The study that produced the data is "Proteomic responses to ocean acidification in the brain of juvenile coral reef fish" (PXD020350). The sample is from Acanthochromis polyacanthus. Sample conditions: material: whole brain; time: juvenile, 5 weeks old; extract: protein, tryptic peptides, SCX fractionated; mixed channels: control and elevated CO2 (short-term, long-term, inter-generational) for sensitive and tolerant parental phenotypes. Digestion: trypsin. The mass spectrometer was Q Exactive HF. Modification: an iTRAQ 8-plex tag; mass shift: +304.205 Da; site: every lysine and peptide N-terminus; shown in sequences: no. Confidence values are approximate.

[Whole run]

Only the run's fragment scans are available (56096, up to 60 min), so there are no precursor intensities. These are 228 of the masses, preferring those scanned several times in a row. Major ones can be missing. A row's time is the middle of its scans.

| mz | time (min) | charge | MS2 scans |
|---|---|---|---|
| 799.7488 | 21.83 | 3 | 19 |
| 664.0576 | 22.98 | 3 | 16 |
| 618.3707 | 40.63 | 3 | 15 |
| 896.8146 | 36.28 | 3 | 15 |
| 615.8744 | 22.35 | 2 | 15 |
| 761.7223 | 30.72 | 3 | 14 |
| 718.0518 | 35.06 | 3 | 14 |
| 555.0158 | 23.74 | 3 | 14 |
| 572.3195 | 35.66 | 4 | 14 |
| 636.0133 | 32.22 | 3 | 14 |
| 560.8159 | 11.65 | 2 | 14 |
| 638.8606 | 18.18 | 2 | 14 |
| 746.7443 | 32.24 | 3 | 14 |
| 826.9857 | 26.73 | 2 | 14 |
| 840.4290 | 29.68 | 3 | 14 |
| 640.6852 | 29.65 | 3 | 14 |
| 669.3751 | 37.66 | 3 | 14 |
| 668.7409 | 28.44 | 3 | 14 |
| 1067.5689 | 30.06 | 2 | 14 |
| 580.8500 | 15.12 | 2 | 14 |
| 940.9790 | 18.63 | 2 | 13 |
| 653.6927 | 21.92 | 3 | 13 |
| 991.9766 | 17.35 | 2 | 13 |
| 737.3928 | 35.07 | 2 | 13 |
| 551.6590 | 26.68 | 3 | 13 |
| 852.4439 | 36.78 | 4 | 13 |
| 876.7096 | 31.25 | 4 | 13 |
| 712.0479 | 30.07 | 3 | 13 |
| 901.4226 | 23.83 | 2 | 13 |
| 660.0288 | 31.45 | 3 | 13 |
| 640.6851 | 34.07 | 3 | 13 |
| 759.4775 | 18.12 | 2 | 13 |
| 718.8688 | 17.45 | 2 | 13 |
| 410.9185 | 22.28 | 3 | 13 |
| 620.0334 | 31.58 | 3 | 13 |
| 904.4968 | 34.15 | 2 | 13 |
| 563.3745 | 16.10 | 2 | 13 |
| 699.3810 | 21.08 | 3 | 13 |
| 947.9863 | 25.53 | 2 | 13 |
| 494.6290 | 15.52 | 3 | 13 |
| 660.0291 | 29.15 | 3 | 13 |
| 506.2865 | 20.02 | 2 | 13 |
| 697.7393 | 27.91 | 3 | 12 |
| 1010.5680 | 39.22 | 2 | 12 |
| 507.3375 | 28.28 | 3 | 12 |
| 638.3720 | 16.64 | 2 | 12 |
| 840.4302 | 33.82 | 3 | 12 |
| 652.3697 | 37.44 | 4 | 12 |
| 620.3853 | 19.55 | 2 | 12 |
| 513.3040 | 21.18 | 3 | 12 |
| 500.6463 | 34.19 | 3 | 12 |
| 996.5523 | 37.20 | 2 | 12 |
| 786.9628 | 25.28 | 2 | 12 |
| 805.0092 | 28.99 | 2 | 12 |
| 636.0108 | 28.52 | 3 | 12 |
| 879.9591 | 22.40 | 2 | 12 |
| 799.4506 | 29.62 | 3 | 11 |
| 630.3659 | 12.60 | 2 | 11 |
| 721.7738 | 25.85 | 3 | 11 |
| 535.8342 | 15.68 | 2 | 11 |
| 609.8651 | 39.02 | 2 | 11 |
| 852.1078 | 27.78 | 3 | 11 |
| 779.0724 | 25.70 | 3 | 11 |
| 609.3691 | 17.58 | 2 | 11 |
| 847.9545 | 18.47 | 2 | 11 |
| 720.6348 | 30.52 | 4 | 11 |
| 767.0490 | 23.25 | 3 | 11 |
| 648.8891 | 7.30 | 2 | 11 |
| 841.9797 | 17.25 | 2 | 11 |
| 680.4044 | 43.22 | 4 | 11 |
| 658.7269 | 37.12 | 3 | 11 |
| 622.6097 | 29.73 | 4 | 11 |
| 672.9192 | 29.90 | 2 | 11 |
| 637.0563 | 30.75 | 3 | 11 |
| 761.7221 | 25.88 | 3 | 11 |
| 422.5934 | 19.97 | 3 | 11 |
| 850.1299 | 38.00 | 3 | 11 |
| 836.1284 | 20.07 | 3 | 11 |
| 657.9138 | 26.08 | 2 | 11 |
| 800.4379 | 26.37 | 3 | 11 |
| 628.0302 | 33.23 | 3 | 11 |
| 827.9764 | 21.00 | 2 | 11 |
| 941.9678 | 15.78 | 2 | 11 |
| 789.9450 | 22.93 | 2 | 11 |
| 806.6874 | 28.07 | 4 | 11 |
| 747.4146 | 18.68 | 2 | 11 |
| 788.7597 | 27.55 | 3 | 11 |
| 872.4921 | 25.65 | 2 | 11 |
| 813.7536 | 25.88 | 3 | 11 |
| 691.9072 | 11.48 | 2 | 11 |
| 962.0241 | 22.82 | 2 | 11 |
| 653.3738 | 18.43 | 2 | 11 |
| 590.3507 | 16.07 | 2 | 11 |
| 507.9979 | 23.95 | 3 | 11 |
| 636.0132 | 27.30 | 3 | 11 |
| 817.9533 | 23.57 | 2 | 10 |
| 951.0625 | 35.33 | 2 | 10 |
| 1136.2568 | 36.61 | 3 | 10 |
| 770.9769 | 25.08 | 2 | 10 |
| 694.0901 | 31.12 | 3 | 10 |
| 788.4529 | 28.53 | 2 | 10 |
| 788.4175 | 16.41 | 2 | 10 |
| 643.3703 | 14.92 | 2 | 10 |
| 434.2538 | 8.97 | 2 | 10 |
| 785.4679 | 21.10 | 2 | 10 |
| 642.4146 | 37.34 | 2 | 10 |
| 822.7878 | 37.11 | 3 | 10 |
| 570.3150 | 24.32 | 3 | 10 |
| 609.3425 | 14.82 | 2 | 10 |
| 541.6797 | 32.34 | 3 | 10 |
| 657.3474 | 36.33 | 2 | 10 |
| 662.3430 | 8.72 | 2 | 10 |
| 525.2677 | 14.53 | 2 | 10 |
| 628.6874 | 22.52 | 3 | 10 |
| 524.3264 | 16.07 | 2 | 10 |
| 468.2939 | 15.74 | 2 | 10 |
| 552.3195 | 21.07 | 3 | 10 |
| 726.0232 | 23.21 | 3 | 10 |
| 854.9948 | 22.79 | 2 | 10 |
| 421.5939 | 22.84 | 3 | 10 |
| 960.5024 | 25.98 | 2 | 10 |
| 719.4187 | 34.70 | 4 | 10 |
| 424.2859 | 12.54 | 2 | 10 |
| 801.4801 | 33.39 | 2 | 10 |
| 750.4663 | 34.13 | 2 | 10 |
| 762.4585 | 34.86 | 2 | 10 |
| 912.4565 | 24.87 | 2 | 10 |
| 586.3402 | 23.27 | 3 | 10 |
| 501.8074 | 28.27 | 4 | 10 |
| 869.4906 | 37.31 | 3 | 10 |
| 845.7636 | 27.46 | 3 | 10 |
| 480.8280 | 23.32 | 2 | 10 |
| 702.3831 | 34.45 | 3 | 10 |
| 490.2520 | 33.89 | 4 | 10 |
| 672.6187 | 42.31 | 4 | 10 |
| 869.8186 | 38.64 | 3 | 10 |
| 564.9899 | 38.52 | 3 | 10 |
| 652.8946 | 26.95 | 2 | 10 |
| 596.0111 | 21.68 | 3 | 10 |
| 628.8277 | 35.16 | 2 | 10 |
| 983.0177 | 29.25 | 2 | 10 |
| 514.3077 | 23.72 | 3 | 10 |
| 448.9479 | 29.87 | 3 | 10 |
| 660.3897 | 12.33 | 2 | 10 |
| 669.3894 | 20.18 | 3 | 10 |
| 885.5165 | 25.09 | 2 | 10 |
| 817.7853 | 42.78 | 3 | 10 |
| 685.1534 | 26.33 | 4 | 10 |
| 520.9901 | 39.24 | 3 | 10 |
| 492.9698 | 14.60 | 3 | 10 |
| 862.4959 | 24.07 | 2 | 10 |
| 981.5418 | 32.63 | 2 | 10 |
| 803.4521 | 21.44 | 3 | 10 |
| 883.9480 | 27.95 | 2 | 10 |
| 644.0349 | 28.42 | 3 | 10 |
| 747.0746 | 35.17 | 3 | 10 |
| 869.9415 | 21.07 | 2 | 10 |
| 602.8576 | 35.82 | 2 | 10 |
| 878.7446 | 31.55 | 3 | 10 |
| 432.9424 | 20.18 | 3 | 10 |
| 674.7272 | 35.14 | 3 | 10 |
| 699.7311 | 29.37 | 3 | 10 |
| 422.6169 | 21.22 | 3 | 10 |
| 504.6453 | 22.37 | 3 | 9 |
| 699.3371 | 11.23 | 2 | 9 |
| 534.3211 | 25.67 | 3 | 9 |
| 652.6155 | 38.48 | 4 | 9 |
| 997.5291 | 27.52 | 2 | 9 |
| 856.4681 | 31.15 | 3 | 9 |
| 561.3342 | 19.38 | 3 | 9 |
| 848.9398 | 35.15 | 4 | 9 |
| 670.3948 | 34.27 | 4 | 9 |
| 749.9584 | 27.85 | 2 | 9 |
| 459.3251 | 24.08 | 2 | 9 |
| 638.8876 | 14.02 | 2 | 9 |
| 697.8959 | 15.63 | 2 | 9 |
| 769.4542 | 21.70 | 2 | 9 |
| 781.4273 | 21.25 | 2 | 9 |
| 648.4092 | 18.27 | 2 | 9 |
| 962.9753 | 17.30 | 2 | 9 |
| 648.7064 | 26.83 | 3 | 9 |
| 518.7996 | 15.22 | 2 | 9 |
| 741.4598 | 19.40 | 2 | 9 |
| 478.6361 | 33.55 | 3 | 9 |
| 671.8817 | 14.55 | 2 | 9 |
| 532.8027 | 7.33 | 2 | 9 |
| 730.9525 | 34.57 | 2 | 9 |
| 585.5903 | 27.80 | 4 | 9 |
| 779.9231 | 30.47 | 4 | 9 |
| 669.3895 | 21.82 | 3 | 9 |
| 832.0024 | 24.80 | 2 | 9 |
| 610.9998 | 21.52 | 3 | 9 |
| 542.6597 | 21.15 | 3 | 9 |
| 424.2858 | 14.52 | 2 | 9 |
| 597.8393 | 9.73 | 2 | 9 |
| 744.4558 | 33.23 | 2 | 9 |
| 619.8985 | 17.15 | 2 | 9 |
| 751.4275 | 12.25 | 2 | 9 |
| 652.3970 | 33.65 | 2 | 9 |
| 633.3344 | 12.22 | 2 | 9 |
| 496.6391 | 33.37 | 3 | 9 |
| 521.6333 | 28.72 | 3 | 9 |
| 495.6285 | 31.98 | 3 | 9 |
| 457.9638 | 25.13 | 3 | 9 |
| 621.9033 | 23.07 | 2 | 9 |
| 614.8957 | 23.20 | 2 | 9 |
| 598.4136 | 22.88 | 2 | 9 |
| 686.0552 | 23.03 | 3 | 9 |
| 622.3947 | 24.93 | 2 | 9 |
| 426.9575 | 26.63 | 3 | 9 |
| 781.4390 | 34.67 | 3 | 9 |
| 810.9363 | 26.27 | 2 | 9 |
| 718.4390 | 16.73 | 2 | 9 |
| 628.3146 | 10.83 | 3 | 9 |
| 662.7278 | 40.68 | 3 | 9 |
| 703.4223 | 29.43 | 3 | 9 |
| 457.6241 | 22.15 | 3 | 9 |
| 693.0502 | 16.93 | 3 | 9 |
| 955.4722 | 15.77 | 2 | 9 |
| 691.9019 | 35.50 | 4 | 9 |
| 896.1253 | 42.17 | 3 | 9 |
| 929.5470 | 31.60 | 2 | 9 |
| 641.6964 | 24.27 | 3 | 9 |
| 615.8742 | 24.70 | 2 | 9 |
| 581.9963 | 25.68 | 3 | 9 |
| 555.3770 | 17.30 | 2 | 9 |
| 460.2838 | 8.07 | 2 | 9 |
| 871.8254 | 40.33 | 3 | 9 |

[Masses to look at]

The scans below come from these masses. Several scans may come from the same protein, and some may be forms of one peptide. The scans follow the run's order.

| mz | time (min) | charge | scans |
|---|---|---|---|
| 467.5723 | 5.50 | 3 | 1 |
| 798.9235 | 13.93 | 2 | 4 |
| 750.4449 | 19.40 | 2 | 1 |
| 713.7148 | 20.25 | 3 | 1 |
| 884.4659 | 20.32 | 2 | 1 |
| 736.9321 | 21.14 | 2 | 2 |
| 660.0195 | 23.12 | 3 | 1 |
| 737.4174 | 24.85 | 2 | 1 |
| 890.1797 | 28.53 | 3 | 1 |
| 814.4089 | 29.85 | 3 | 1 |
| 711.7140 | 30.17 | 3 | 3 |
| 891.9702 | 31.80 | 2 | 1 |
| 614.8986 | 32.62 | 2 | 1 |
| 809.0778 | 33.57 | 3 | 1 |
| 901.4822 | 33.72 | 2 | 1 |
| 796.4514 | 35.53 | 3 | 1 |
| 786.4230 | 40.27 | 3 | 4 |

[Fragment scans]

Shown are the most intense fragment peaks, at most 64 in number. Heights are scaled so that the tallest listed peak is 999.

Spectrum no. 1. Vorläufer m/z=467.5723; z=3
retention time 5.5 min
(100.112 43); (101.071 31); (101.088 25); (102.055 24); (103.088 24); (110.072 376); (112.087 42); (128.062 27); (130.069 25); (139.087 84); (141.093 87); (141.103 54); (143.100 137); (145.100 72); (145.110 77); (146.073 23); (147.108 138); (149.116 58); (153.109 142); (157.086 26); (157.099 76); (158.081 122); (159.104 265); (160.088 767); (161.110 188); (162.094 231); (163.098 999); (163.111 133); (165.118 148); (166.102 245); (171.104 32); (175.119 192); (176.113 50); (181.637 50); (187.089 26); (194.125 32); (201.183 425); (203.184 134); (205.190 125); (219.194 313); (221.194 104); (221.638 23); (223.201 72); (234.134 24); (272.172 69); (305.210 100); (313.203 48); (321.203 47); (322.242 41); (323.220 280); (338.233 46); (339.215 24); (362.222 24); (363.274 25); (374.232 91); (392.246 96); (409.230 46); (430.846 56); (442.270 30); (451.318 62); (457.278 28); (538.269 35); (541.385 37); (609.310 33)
Top hit: SPSDTAEHPR (prob. 0.90)
Ion assignments: 102.055 -> immonium E, 110.072 -> immonium H, 112.087 -> immonium R-NH3, 175.119 -> y1, 272.172 -> y2, 305.210 -> intact tag, 392.246 -> b1, 409.230 -> y3, 538.269 -> y4, 609.310 -> y5

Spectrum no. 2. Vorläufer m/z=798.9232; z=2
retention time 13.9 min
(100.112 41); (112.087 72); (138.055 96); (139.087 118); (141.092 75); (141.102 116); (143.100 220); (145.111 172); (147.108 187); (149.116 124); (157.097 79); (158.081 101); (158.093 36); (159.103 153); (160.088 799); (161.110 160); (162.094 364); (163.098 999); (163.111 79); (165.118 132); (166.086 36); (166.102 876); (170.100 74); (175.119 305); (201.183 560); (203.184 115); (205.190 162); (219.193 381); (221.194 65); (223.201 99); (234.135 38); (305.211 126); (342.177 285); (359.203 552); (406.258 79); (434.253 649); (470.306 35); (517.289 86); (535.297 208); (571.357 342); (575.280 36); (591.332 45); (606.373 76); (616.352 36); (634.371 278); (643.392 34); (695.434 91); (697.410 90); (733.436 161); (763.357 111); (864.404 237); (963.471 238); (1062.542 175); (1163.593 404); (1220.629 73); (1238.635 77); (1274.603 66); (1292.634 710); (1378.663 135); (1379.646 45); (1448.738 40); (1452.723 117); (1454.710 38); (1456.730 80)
Top hit: ETVVTSTSEPSR (prob. 0.99)
Ion assignments: 112.087 -> immonium R-NH3, 158.093 -> y1-NH3, 175.119 -> y1, 305.211 -> intact tag, 342.177 -> y3-NH3, 359.203 -> y3, 406.258 -> a1, 434.253 -> b1, 517.289 -> b2-H2O, 535.297 -> b2, 575.280 -> y5, 606.373 -> a3, 616.352 -> b3-H2O, 634.371 -> b3, 733.436 -> b4, 763.357 -> y7, 864.404 -> y8, 963.471 -> y9, 1062.542 -> y10, 1163.593 -> y11, 1220.629 -> b9-H2O, 1238.635 -> b9

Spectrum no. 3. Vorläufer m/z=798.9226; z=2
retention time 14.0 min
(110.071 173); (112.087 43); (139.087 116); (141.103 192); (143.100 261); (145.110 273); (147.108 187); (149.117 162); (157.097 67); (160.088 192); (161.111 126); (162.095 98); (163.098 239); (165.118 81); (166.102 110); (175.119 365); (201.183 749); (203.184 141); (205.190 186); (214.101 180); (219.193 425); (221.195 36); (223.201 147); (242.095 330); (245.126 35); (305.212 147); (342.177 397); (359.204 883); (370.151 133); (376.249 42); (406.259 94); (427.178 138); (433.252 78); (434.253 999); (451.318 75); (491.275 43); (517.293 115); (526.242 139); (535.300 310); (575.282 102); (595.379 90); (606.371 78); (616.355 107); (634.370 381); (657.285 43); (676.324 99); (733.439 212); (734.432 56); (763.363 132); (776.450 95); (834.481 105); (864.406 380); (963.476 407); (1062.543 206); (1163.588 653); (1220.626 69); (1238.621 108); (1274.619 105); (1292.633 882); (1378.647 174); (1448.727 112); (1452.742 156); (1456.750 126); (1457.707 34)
The same precursor as scan 2 and at about the same time. Recurring here: scan 2's y1, y3, y5, y7, y8, y9, y10 and y11.
Top hit: ETVVTSTSEPSR (prob. 0.99)
Ion assignments: 112.087 -> immonium R-NH3, 175.119 -> y1, 245.126 -> y2-NH3, 305.212 -> intact tag, 342.177 -> y3-NH3, 359.204 -> y3, 406.259 -> a1, 434.253 -> b1, 517.293 -> b2-H2O, 535.300 -> b2, 575.282 -> y5, 606.371 -> a3, 616.355 -> b3-H2O, 634.370 -> b3, 676.324 -> y6, 733.439 -> b4, 763.363 -> y7, 834.481 -> b5, 864.406 -> y8, 963.476 -> y9, 1062.543 -> y10, 1163.588 -> y11, 1220.626 -> b9-H2O

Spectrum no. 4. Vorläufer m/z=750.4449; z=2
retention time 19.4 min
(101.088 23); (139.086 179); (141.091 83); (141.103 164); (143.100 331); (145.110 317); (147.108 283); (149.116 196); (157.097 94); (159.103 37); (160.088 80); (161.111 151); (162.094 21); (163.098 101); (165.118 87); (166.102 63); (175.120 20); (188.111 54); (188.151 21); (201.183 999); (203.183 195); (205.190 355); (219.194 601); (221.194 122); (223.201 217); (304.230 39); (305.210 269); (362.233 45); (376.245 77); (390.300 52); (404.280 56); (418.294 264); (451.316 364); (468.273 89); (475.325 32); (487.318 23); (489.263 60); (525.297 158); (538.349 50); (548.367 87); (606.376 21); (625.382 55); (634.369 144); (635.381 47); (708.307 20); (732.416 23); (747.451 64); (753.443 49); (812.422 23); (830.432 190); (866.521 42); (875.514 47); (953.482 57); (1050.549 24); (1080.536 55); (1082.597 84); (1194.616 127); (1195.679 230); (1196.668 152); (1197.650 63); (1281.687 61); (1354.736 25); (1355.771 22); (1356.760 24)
Top hit: LSEIQSSK (prob. 0.99)
Ion assignments: 305.210 -> intact tag, 390.300 -> a1, 418.294 -> b1, 451.316 -> y1, 487.318 -> b2-H2O, 538.349 -> y2, 606.376 -> a3, 625.382 -> y3, 634.369 -> b3, 747.451 -> b4, 753.443 -> y4, 866.521 -> y5, 875.514 -> b5, 1082.597 -> y7

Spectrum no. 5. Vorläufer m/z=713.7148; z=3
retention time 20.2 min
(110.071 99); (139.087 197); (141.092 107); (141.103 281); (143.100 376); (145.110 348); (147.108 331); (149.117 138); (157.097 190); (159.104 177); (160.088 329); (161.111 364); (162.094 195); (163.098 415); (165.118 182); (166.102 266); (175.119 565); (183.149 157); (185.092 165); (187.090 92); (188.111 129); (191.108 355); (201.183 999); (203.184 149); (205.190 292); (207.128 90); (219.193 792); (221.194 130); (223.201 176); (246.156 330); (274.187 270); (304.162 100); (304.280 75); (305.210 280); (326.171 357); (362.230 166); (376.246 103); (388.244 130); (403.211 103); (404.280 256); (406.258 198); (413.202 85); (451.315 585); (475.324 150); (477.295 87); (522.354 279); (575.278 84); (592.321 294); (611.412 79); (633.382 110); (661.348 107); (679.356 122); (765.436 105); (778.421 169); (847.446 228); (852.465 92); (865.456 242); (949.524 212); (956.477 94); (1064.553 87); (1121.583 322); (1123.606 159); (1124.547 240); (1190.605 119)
Top hit: TADSVSPLDPSDQAK (prob. 0.99)
Ion assignments: 305.210 -> intact tag, 326.171 -> internal PLD, 406.258 -> b1, 413.202 -> internal SPLD, 451.315 -> y1, 477.295 -> b2, 522.354 -> y2, 592.321 -> b3, 633.382 -> y3-NH3, 661.348 -> b4-H2O, 679.356 -> b4, 765.436 -> y4, 778.421 -> b5, 847.446 -> b6-H2O, 852.465 -> y5, 865.456 -> b6, 949.524 -> y6, 1064.553 -> y7, 1190.605 -> b9

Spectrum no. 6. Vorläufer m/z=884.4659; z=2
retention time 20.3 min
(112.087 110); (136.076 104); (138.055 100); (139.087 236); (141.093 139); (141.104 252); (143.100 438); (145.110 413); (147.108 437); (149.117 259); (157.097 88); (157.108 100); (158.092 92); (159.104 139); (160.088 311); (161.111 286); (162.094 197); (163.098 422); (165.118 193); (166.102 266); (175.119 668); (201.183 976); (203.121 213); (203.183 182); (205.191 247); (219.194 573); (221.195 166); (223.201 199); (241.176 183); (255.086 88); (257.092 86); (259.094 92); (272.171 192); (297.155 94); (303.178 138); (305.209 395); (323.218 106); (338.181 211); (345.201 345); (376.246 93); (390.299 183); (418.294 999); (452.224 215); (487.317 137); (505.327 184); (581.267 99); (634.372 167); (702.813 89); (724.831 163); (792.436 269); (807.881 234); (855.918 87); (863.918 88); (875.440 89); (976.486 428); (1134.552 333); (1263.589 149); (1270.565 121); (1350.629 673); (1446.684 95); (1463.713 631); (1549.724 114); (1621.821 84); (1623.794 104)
Top hit: LSEGTPAQVENYR (prob. 0.99)
Ion assignments: 112.087 -> immonium R-NH3, 136.076 -> immonium Y, 157.108 -> y1-H2O, 158.092 -> y1-NH3, 175.119 -> y1, 297.155 -> internal PAQ, 305.209 -> intact tag, 338.181 -> y2, 390.299 -> a1, 418.294 -> b1, 452.224 -> y3, 487.317 -> b2-H2O, 505.327 -> b2, 581.267 -> y4, 634.372 -> b3, 792.436 -> b5, 976.486 -> y8, 1134.552 -> y10, 1263.589 -> y11, 1350.629 -> y12

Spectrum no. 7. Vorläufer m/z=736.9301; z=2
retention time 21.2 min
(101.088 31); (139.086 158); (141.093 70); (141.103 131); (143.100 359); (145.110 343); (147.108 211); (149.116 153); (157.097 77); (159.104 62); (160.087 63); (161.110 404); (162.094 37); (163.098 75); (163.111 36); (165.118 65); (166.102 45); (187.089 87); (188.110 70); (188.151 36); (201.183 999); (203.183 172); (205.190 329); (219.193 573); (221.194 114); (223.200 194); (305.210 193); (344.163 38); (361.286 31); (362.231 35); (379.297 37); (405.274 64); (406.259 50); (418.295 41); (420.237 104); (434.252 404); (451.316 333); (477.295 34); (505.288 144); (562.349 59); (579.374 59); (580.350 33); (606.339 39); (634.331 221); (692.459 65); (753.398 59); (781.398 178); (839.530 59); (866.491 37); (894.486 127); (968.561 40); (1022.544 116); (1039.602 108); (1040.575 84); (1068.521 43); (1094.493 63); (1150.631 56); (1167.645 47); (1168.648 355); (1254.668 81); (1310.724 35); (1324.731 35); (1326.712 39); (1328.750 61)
Top hit: EAEFLQK (prob. 0.99)
Ion assignments: 305.210 -> intact tag, 406.259 -> a1, 434.252 -> b1, 451.316 -> y1, 477.295 -> a2, 505.288 -> b2, 562.349 -> y2-NH3, 579.374 -> y2, 606.339 -> a3, 634.331 -> b3, 692.459 -> y3, 781.398 -> b4, 839.530 -> y4, 866.491 -> a5, 894.486 -> b5, 968.561 -> y5, 1022.544 -> b6, 1039.602 -> y6

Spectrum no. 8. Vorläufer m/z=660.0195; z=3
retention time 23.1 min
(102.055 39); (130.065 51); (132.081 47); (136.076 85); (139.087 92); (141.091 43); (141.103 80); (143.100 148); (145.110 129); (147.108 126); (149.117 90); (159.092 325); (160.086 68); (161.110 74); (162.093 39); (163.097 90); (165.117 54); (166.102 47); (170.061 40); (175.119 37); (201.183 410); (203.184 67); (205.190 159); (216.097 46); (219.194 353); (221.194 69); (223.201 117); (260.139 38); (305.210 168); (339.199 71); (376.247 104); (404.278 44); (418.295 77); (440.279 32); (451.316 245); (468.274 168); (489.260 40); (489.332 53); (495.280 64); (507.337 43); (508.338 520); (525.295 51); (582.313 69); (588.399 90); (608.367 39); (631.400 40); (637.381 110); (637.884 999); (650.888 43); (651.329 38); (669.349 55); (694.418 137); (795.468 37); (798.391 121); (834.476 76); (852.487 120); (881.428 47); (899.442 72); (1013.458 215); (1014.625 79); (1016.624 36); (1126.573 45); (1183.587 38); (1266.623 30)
Top hit: YGGSETNLGTWGK (prob. 0.99)
Ion assignments: 102.055 -> immonium E, 136.076 -> immonium Y, 159.092 -> immonium W, 305.210 -> intact tag, 339.199 -> y3-NH3 2+, 440.279 -> a1, 451.316 -> y1, 468.274 -> b1, 508.338 -> y2, 525.295 -> b2, 582.313 -> b3, 669.349 -> b4, 694.418 -> y3, 795.468 -> y4, 798.391 -> b5, 834.476 -> y5-H2O, 852.487 -> y5, 881.428 -> b6-H2O, 899.442 -> b6, 1126.573 -> b8, 1183.587 -> b9, 1266.623 -> b10-H2O

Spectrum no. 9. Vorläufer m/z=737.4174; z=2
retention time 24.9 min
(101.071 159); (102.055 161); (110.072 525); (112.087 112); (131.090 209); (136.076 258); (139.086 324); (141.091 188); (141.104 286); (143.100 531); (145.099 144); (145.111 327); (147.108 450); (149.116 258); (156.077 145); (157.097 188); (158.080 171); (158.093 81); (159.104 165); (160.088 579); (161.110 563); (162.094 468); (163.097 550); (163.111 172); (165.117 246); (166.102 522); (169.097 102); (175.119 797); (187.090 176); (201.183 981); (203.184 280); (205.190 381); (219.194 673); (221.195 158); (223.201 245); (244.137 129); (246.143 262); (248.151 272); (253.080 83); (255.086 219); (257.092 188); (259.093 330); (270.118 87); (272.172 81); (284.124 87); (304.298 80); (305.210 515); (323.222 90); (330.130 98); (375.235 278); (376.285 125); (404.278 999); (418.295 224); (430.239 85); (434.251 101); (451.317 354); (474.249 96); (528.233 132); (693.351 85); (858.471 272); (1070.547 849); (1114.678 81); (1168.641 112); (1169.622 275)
Top hit: VPDLSPADVTR (prob. 0.90)
Ion assignments: 112.087 -> immonium R-NH3, 158.093 -> y1-NH3, 175.119 -> y1, 305.210 -> intact tag, 375.235 -> y3, 376.285 -> a1, 404.278 -> b1, 858.471 -> y8, 1070.547 -> y10

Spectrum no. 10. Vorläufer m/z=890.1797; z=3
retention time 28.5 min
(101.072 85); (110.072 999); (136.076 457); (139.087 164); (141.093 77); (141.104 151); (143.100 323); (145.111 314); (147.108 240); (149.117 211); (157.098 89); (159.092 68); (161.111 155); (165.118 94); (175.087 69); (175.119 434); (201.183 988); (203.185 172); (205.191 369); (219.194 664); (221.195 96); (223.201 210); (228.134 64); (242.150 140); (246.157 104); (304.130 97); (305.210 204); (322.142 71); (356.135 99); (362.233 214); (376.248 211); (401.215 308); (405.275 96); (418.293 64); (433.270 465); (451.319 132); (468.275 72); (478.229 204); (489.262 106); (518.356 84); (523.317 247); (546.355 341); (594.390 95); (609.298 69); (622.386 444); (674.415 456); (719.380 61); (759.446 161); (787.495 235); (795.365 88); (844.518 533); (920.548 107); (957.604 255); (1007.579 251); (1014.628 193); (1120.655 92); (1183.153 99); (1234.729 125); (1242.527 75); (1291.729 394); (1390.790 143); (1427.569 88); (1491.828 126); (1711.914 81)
Top hit: GAIQLGIGYTVGNLSSKPER (prob. 0.99)
Ion assignments: 101.072 -> immonium Q, 136.076 -> immonium Y, 175.119 -> y1, 228.134 -> internal GIG, 304.130 -> internal GYT-H2O, 305.210 -> intact tag, 322.142 -> internal GYT, 362.233 -> b1, 401.215 -> y3, 405.275 -> a2, 433.270 -> b2, 518.356 -> a3, 546.355 -> b3, 674.415 -> b4, 787.495 -> b5, 844.518 -> b6, 920.548 -> y5, 957.604 -> b7, 1007.579 -> y6, 1014.628 -> b8, 1120.655 -> y7, 1291.729 -> y9, 1390.790 -> y10, 1491.828 -> y11, 1711.914 -> y13

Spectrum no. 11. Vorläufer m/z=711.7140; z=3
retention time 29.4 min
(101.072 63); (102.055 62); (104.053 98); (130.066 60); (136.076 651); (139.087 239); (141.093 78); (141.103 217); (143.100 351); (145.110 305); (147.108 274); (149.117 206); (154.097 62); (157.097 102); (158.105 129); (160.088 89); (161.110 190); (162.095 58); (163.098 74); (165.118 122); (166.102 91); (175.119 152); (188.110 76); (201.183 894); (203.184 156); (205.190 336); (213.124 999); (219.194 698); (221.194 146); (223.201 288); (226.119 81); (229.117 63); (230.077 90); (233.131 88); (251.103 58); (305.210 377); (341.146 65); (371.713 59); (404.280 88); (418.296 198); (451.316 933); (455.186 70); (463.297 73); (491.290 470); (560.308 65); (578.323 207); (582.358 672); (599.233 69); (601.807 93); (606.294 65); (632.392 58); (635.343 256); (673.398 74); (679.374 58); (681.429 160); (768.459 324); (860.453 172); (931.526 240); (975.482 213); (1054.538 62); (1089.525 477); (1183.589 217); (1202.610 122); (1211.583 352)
Top hit: WSGPQDNIYSVMK (prob. 0.99)
Ion assignments: 101.072 -> immonium Q, 104.053 -> immonium M, 136.076 -> immonium Y, 305.210 -> intact tag, 341.146 -> internal PQD, 451.316 -> y1, 455.186 -> internal PQDN, 463.297 -> a1, 491.290 -> b1, 560.308 -> b2-H2O, 578.323 -> b2, 582.358 -> y2, 635.343 -> b3, 681.429 -> y3, 768.459 -> y4, 860.453 -> b5, 931.526 -> y5, 975.482 -> b6, 1089.525 -> b7, 1202.610 -> b8

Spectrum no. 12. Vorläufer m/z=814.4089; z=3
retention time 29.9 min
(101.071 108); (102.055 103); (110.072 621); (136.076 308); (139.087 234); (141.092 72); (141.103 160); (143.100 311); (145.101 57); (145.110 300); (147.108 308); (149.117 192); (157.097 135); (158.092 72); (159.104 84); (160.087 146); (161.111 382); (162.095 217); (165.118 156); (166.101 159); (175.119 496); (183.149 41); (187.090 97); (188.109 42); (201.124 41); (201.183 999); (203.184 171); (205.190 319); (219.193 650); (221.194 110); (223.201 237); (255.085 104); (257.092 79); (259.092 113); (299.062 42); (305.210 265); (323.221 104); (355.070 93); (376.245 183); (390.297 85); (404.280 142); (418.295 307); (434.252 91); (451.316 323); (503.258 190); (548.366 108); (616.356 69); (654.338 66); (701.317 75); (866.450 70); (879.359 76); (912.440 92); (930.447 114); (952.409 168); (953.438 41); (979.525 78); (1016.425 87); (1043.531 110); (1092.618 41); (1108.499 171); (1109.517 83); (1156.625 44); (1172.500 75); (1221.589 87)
Top hit: IM[Oxidation]DYSLLLGVHNM[Oxidation]DQAER (prob. 0.99)
Ion assignments: 101.071 -> immonium Q, 102.055 -> immonium E, 110.072 -> immonium H, 136.076 -> immonium Y, 158.092 -> y1-NH3, 175.119 -> y1, 305.210 -> intact tag, 390.297 -> a1, 418.295 -> b1, 503.258 -> y4, 616.356 -> b3-CH4SO, 701.317 -> y6-CH4SO, 866.450 -> b5-CH4SO, 879.359 -> y7, 912.440 -> b5-H2O, 930.447 -> b5, 1016.425 -> y8, 1043.531 -> b6, 1092.618 -> b7-CH4SO, 1156.625 -> b7, 1172.500 -> y10, 1221.589 -> y11-CH4SO

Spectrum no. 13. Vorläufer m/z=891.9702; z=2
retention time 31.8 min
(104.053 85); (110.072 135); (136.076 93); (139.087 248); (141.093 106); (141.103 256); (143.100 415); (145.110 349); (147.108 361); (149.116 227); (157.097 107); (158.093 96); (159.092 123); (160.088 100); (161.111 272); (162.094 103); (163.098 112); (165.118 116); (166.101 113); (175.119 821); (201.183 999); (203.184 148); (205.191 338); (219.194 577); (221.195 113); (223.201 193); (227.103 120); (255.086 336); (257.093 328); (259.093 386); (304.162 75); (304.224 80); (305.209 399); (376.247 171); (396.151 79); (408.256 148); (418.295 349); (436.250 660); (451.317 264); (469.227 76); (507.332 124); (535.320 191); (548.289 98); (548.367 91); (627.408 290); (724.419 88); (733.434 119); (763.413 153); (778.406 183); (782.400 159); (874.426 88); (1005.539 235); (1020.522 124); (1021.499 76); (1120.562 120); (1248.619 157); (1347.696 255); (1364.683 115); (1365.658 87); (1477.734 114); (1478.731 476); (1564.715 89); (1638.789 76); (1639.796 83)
Top hit: MVQDLEFAQIER (prob. 0.99)
Ion assignments: 104.053 -> immonium M, 158.093 -> y1-NH3, 175.119 -> y1, 304.162 -> y2, 408.256 -> a1, 436.250 -> b1, 507.332 -> a2, 535.320 -> b2, 763.413 -> y6, 778.406 -> b4, 874.426 -> y7-H2O, 1005.539 -> y8, 1020.522 -> b6, 1120.562 -> y9, 1248.619 -> y10, 1347.696 -> y11

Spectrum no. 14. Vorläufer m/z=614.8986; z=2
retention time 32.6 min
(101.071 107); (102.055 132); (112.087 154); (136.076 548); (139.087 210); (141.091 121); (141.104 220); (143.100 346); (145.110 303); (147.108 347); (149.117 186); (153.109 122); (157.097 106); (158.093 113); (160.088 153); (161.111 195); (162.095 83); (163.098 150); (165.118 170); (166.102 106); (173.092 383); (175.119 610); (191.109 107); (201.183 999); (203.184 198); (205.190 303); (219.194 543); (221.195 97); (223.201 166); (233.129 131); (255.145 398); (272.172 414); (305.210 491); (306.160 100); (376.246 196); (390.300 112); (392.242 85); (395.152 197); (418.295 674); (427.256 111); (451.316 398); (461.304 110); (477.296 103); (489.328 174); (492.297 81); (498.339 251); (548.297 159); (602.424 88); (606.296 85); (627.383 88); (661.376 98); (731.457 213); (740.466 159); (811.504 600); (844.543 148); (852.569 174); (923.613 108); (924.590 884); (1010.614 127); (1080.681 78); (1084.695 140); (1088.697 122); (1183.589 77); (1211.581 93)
Top hit: IALELIPR (prob. 0.99)
Ion assignments: 102.055 -> immonium E, 112.087 -> immonium R-NH3, 158.093 -> y1-NH3, 175.119 -> y1, 255.145 -> y2-NH3, 272.172 -> y2, 305.210 -> intact tag, 390.300 -> a1, 418.295 -> b1, 427.256 -> internal ALEL, 489.328 -> b2, 498.339 -> y4, 602.424 -> b3, 627.383 -> y5, 731.457 -> b4, 740.466 -> y6, 811.504 -> y7, 844.543 -> b5

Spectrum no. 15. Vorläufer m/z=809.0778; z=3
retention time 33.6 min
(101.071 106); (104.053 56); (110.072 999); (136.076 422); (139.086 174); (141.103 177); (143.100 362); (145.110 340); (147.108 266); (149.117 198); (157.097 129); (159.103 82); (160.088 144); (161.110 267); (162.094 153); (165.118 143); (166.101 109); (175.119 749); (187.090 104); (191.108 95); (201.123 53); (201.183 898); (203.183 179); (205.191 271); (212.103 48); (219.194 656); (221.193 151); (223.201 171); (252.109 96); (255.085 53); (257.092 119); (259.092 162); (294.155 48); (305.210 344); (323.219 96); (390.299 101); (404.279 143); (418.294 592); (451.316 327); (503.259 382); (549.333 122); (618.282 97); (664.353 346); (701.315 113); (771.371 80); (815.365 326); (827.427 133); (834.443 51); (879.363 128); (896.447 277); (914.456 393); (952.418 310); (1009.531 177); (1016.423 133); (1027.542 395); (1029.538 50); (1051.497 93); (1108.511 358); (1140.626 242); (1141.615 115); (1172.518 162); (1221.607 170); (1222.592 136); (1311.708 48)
Relative to scan 12, the neutral mass is about 15.99 Da lighter. Shared peaks include scan 12's b1, y1, y4, y7, y8 and y10. Shifted by that mass: scan 12's b5 to 914.456, b6 to 1027.542, b7 to 1140.626.
Top hit: IMDYSLLLGVHNM[Oxidation]DQAER (prob. 0.99)
Ion assignments: 101.071 -> immonium Q, 104.053 -> immonium M, 110.072 -> immonium H, 136.076 -> immonium Y, 157.097 -> internal GV, 175.119 -> y1, 201.123 -> internal SL, 252.109 -> internal HN, 294.155 -> internal GVH, 305.210 -> intact tag, 390.299 -> a1, 418.294 -> b1, 503.259 -> y4, 549.333 -> b2, 618.282 -> y5, 664.353 -> b3, 815.365 -> y7-CH4SO, 827.427 -> b4, 879.363 -> y7, 896.447 -> b5-H2O, 914.456 -> b5, 952.418 -> y8-CH4SO, 1009.531 -> b6-H2O, 1016.423 -> y8, 1027.542 -> b6, 1108.511 -> y10-CH4SO, 1140.626 -> b7, 1172.518 -> y10

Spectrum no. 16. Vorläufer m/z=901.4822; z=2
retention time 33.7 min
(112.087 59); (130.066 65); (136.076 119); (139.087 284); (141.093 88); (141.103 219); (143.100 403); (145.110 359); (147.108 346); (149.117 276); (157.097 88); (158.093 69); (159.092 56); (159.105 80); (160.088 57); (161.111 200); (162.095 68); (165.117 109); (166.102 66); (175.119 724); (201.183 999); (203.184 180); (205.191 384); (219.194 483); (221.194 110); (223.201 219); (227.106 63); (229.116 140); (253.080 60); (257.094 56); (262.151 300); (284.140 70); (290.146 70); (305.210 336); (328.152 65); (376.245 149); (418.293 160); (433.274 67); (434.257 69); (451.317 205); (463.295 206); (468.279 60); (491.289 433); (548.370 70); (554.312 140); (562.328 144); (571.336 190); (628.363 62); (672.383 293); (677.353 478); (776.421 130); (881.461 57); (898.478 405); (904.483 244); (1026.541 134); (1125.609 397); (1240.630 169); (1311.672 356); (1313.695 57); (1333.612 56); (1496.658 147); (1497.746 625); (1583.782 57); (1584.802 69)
Top hit: WADVQPETPWLR (prob. 0.99)
Ion assignments: 112.087 -> immonium R-NH3, 158.093 -> y1-NH3, 159.092 -> immonium W, 175.119 -> y1, 284.140 -> internal PW, 328.152 -> internal PET, 463.295 -> a1, 491.289 -> b1, 554.312 -> y4-NH3, 562.328 -> b2, 571.336 -> y4, 672.383 -> y5, 677.353 -> b3, 776.421 -> b4, 881.461 -> y7-NH3, 898.478 -> y7, 904.483 -> b5, 1026.541 -> y8, 1125.609 -> y9, 1240.630 -> y10, 1311.672 -> y11, 1497.746 -> b10-NH3

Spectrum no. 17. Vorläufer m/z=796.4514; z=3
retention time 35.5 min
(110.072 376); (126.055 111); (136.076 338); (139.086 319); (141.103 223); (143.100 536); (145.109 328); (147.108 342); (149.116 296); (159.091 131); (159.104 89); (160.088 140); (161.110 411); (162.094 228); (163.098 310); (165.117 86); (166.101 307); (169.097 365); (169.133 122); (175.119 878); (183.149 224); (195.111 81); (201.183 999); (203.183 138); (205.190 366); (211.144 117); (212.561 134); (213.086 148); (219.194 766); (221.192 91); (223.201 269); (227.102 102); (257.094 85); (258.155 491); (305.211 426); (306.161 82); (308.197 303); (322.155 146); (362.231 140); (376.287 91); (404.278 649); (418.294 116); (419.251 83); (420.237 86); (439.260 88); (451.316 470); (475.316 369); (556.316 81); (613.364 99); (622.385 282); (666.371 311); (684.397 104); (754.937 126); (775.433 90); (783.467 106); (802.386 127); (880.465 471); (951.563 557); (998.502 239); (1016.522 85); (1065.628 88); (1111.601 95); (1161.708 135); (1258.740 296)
Top hit: NHMDITIPPLPAVAPEVLR (prob. 0.99)
Ion assignments: 110.072 -> immonium H, 175.119 -> y1, 305.211 -> intact tag, 308.197 -> internal IPP, 419.251 -> b1, 556.316 -> b2, 613.364 -> y5, 684.397 -> y6, 783.467 -> y7, 802.386 -> b4, 951.563 -> y9, 998.502 -> b6-H2O, 1016.522 -> b6, 1111.601 -> b7-H2O, 1161.708 -> y11, 1258.740 -> y12

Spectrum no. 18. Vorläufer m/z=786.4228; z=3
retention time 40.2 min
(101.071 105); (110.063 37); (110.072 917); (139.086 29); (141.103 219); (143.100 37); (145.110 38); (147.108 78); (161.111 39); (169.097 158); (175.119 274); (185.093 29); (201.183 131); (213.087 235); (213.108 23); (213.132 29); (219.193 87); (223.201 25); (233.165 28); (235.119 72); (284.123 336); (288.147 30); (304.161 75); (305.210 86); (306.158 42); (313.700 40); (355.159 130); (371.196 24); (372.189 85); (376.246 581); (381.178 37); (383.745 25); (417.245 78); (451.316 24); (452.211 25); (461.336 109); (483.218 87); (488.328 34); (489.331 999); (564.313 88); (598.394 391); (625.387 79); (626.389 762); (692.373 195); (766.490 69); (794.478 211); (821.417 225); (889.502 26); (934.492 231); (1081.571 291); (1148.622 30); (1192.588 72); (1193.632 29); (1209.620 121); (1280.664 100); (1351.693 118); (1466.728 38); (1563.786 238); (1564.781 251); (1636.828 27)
Top hit: ALHPAPDAAQFLEQFLER (prob. 0.99)
Ion assignments: 101.071 -> immonium Q, 110.072 -> immonium H, 141.103 -> internal PA-CO, 169.097 -> internal PA, 175.119 -> y1, 185.093 -> internal PD-CO, 213.087 -> internal PD, 235.119 -> internal HP, 284.123 -> internal APD, 304.161 -> y2, 305.210 -> intact tag, 306.158 -> internal HPA, 313.700 -> b3 2+, 355.159 -> internal APDA, 376.246 -> b1, 381.178 -> internal PAPD, 417.245 -> y3, 452.211 -> internal PAPDA, 461.336 -> a2, 483.218 -> internal PDAAQ, 489.331 -> b2, 564.313 -> y4, 598.394 -> a3, 626.389 -> b3, 692.373 -> y5, 766.490 -> a5, 794.478 -> b5, 821.417 -> y6, 934.492 -> y7, 1081.571 -> y8, 1148.622 -> b9, 1192.588 -> y9-NH3, 1209.620 -> y9, 1280.664 -> y10, 1351.693 -> y11, 1466.728 -> y12, 1563.786 -> y13, 1564.781 -> y13 13C

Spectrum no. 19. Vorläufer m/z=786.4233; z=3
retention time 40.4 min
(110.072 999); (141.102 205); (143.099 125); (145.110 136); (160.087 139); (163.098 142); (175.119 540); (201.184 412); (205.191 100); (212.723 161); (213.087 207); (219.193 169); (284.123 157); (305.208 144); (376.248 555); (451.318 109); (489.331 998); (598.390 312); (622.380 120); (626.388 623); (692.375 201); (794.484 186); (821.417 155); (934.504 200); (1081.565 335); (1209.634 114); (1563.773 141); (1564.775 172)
The same precursor as scan 18 and at about the same time. Recurring here: scan 18's b5, y1, y5, y6, y7, y8, y9 and y13.
Top hit: ALHPAPDAAQFLEQFLER (prob. 0.99)
Ion assignments: 110.072 -> immonium H, 175.119 -> y1, 213.087 -> internal PD, 284.123 -> internal APD, 376.248 -> b1, 489.331 -> b2, 598.390 -> a3, 626.388 -> b3, 692.375 -> y5, 794.484 -> b5, 821.417 -> y6, 934.504 -> y7, 1081.565 -> y8, 1209.634 -> y9, 1563.773 -> y13, 1564.775 -> y13 13C

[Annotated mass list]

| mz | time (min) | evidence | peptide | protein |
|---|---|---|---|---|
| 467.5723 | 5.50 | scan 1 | SPSDTAEHPR | Phosphatidylinositol-4-phosphate 5-kinase, type I, gamma a (A0A3Q1GY74) |
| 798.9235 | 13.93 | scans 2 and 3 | ETVVTSTSEPSR | Glucosidase 2 subunit beta (A0A3Q1FEU7) |
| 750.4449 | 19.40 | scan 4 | LSEIQSSK | Glucosidase 2 subunit beta (A0A3Q1FEU7) |
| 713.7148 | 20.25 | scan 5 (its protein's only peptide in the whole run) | TADSVSPLDPSDQAK | Synergin, gamma (A0A3Q1FUK7) (rests on one peptide) |
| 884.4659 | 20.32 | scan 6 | LSEGTPAQVENYR | FAST kinase domain-containing protein 4 (A0A3Q1F6R7) |
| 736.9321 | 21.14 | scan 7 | EAEFLQK | Phosphatidylinositol-4-phosphate 5-kinase, type I, gamma a (A0A3Q1GY74) |
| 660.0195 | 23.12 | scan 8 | YGGSETNLGTWGK | Glucosidase 2 subunit beta (A0A3Q1FEU7) |
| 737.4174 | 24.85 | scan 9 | VPDLSPADVTR | FAST kinase domain-containing protein 4 (A0A3Q1F6R7) |
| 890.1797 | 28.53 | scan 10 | GAIQLGIGYTVGNLSSKPER | Phosphatidylinositol-4-phosphate 5-kinase, type I, gamma a (A0A3Q1GY74) |
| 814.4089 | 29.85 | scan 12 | IM[Oxidation]DYSLLLGVHNM[Oxidation]DQAER | Phosphatidylinositol-4-phosphate 5-kinase, type I, gamma a (A0A3Q1GY74) |
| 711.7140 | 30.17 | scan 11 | WSGPQDNIYSVMK | Glucosidase 2 subunit beta (A0A3Q1FEU7) |
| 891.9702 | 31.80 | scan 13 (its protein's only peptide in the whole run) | MVQDLEFAQIER | Charged multivesicular body protein 6 (A0A3Q1HXA9) (rests on one peptide) |
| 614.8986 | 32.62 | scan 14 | IALELIPR | FAST kinase domain-containing protein 4 (A0A3Q1F6R7) |
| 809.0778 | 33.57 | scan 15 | IMDYSLLLGVHNM[Oxidation]DQAER | Phosphatidylinositol-4-phosphate 5-kinase, type I, gamma a (A0A3Q1GY74) |
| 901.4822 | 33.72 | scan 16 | WADVQPETPWLR | Natriuretic peptide C-like (A0A3Q1GFT2) |
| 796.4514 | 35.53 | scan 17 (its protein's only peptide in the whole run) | NHMDITIPPLPAVAPEVLR | Family with sequence similarity 120 member A (A0A3Q1EWJ1) (rests on one peptide) |
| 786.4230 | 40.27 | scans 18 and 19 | ALHPAPDAAQFLEQFLER | Natriuretic peptide C-like (A0A3Q1GFT2) |

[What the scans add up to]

- Scans 1, 7, 10, 12 and 15: 4 peptides of Phosphatidylinositol-4-phosphate 5-kinase, type I, gamma a (A0A3Q1GY74). These scans cover residues 90-109, 203-209, 323-340 and 549-558 of its 729 residues.
- Scans 2, 3, 4, 8 and 11: 4 peptides of Glucosidase 2 subunit beta (A0A3Q1FEU7). These scans cover residues 163-170, 441-466 and 490-501 of its 530 residues.
- Scans 6, 9 and 14: 3 peptides of FAST kinase domain-containing protein 4 (A0A3Q1F6R7). These scans cover residues 317-335 and 440-452 of its 631 residues.
- Scans 16, 18 and 19: 2 peptides of Natriuretic peptide C-like (A0A3Q1GFT2). These scans cover residues 24-41 and 78-89 of its 130 residues.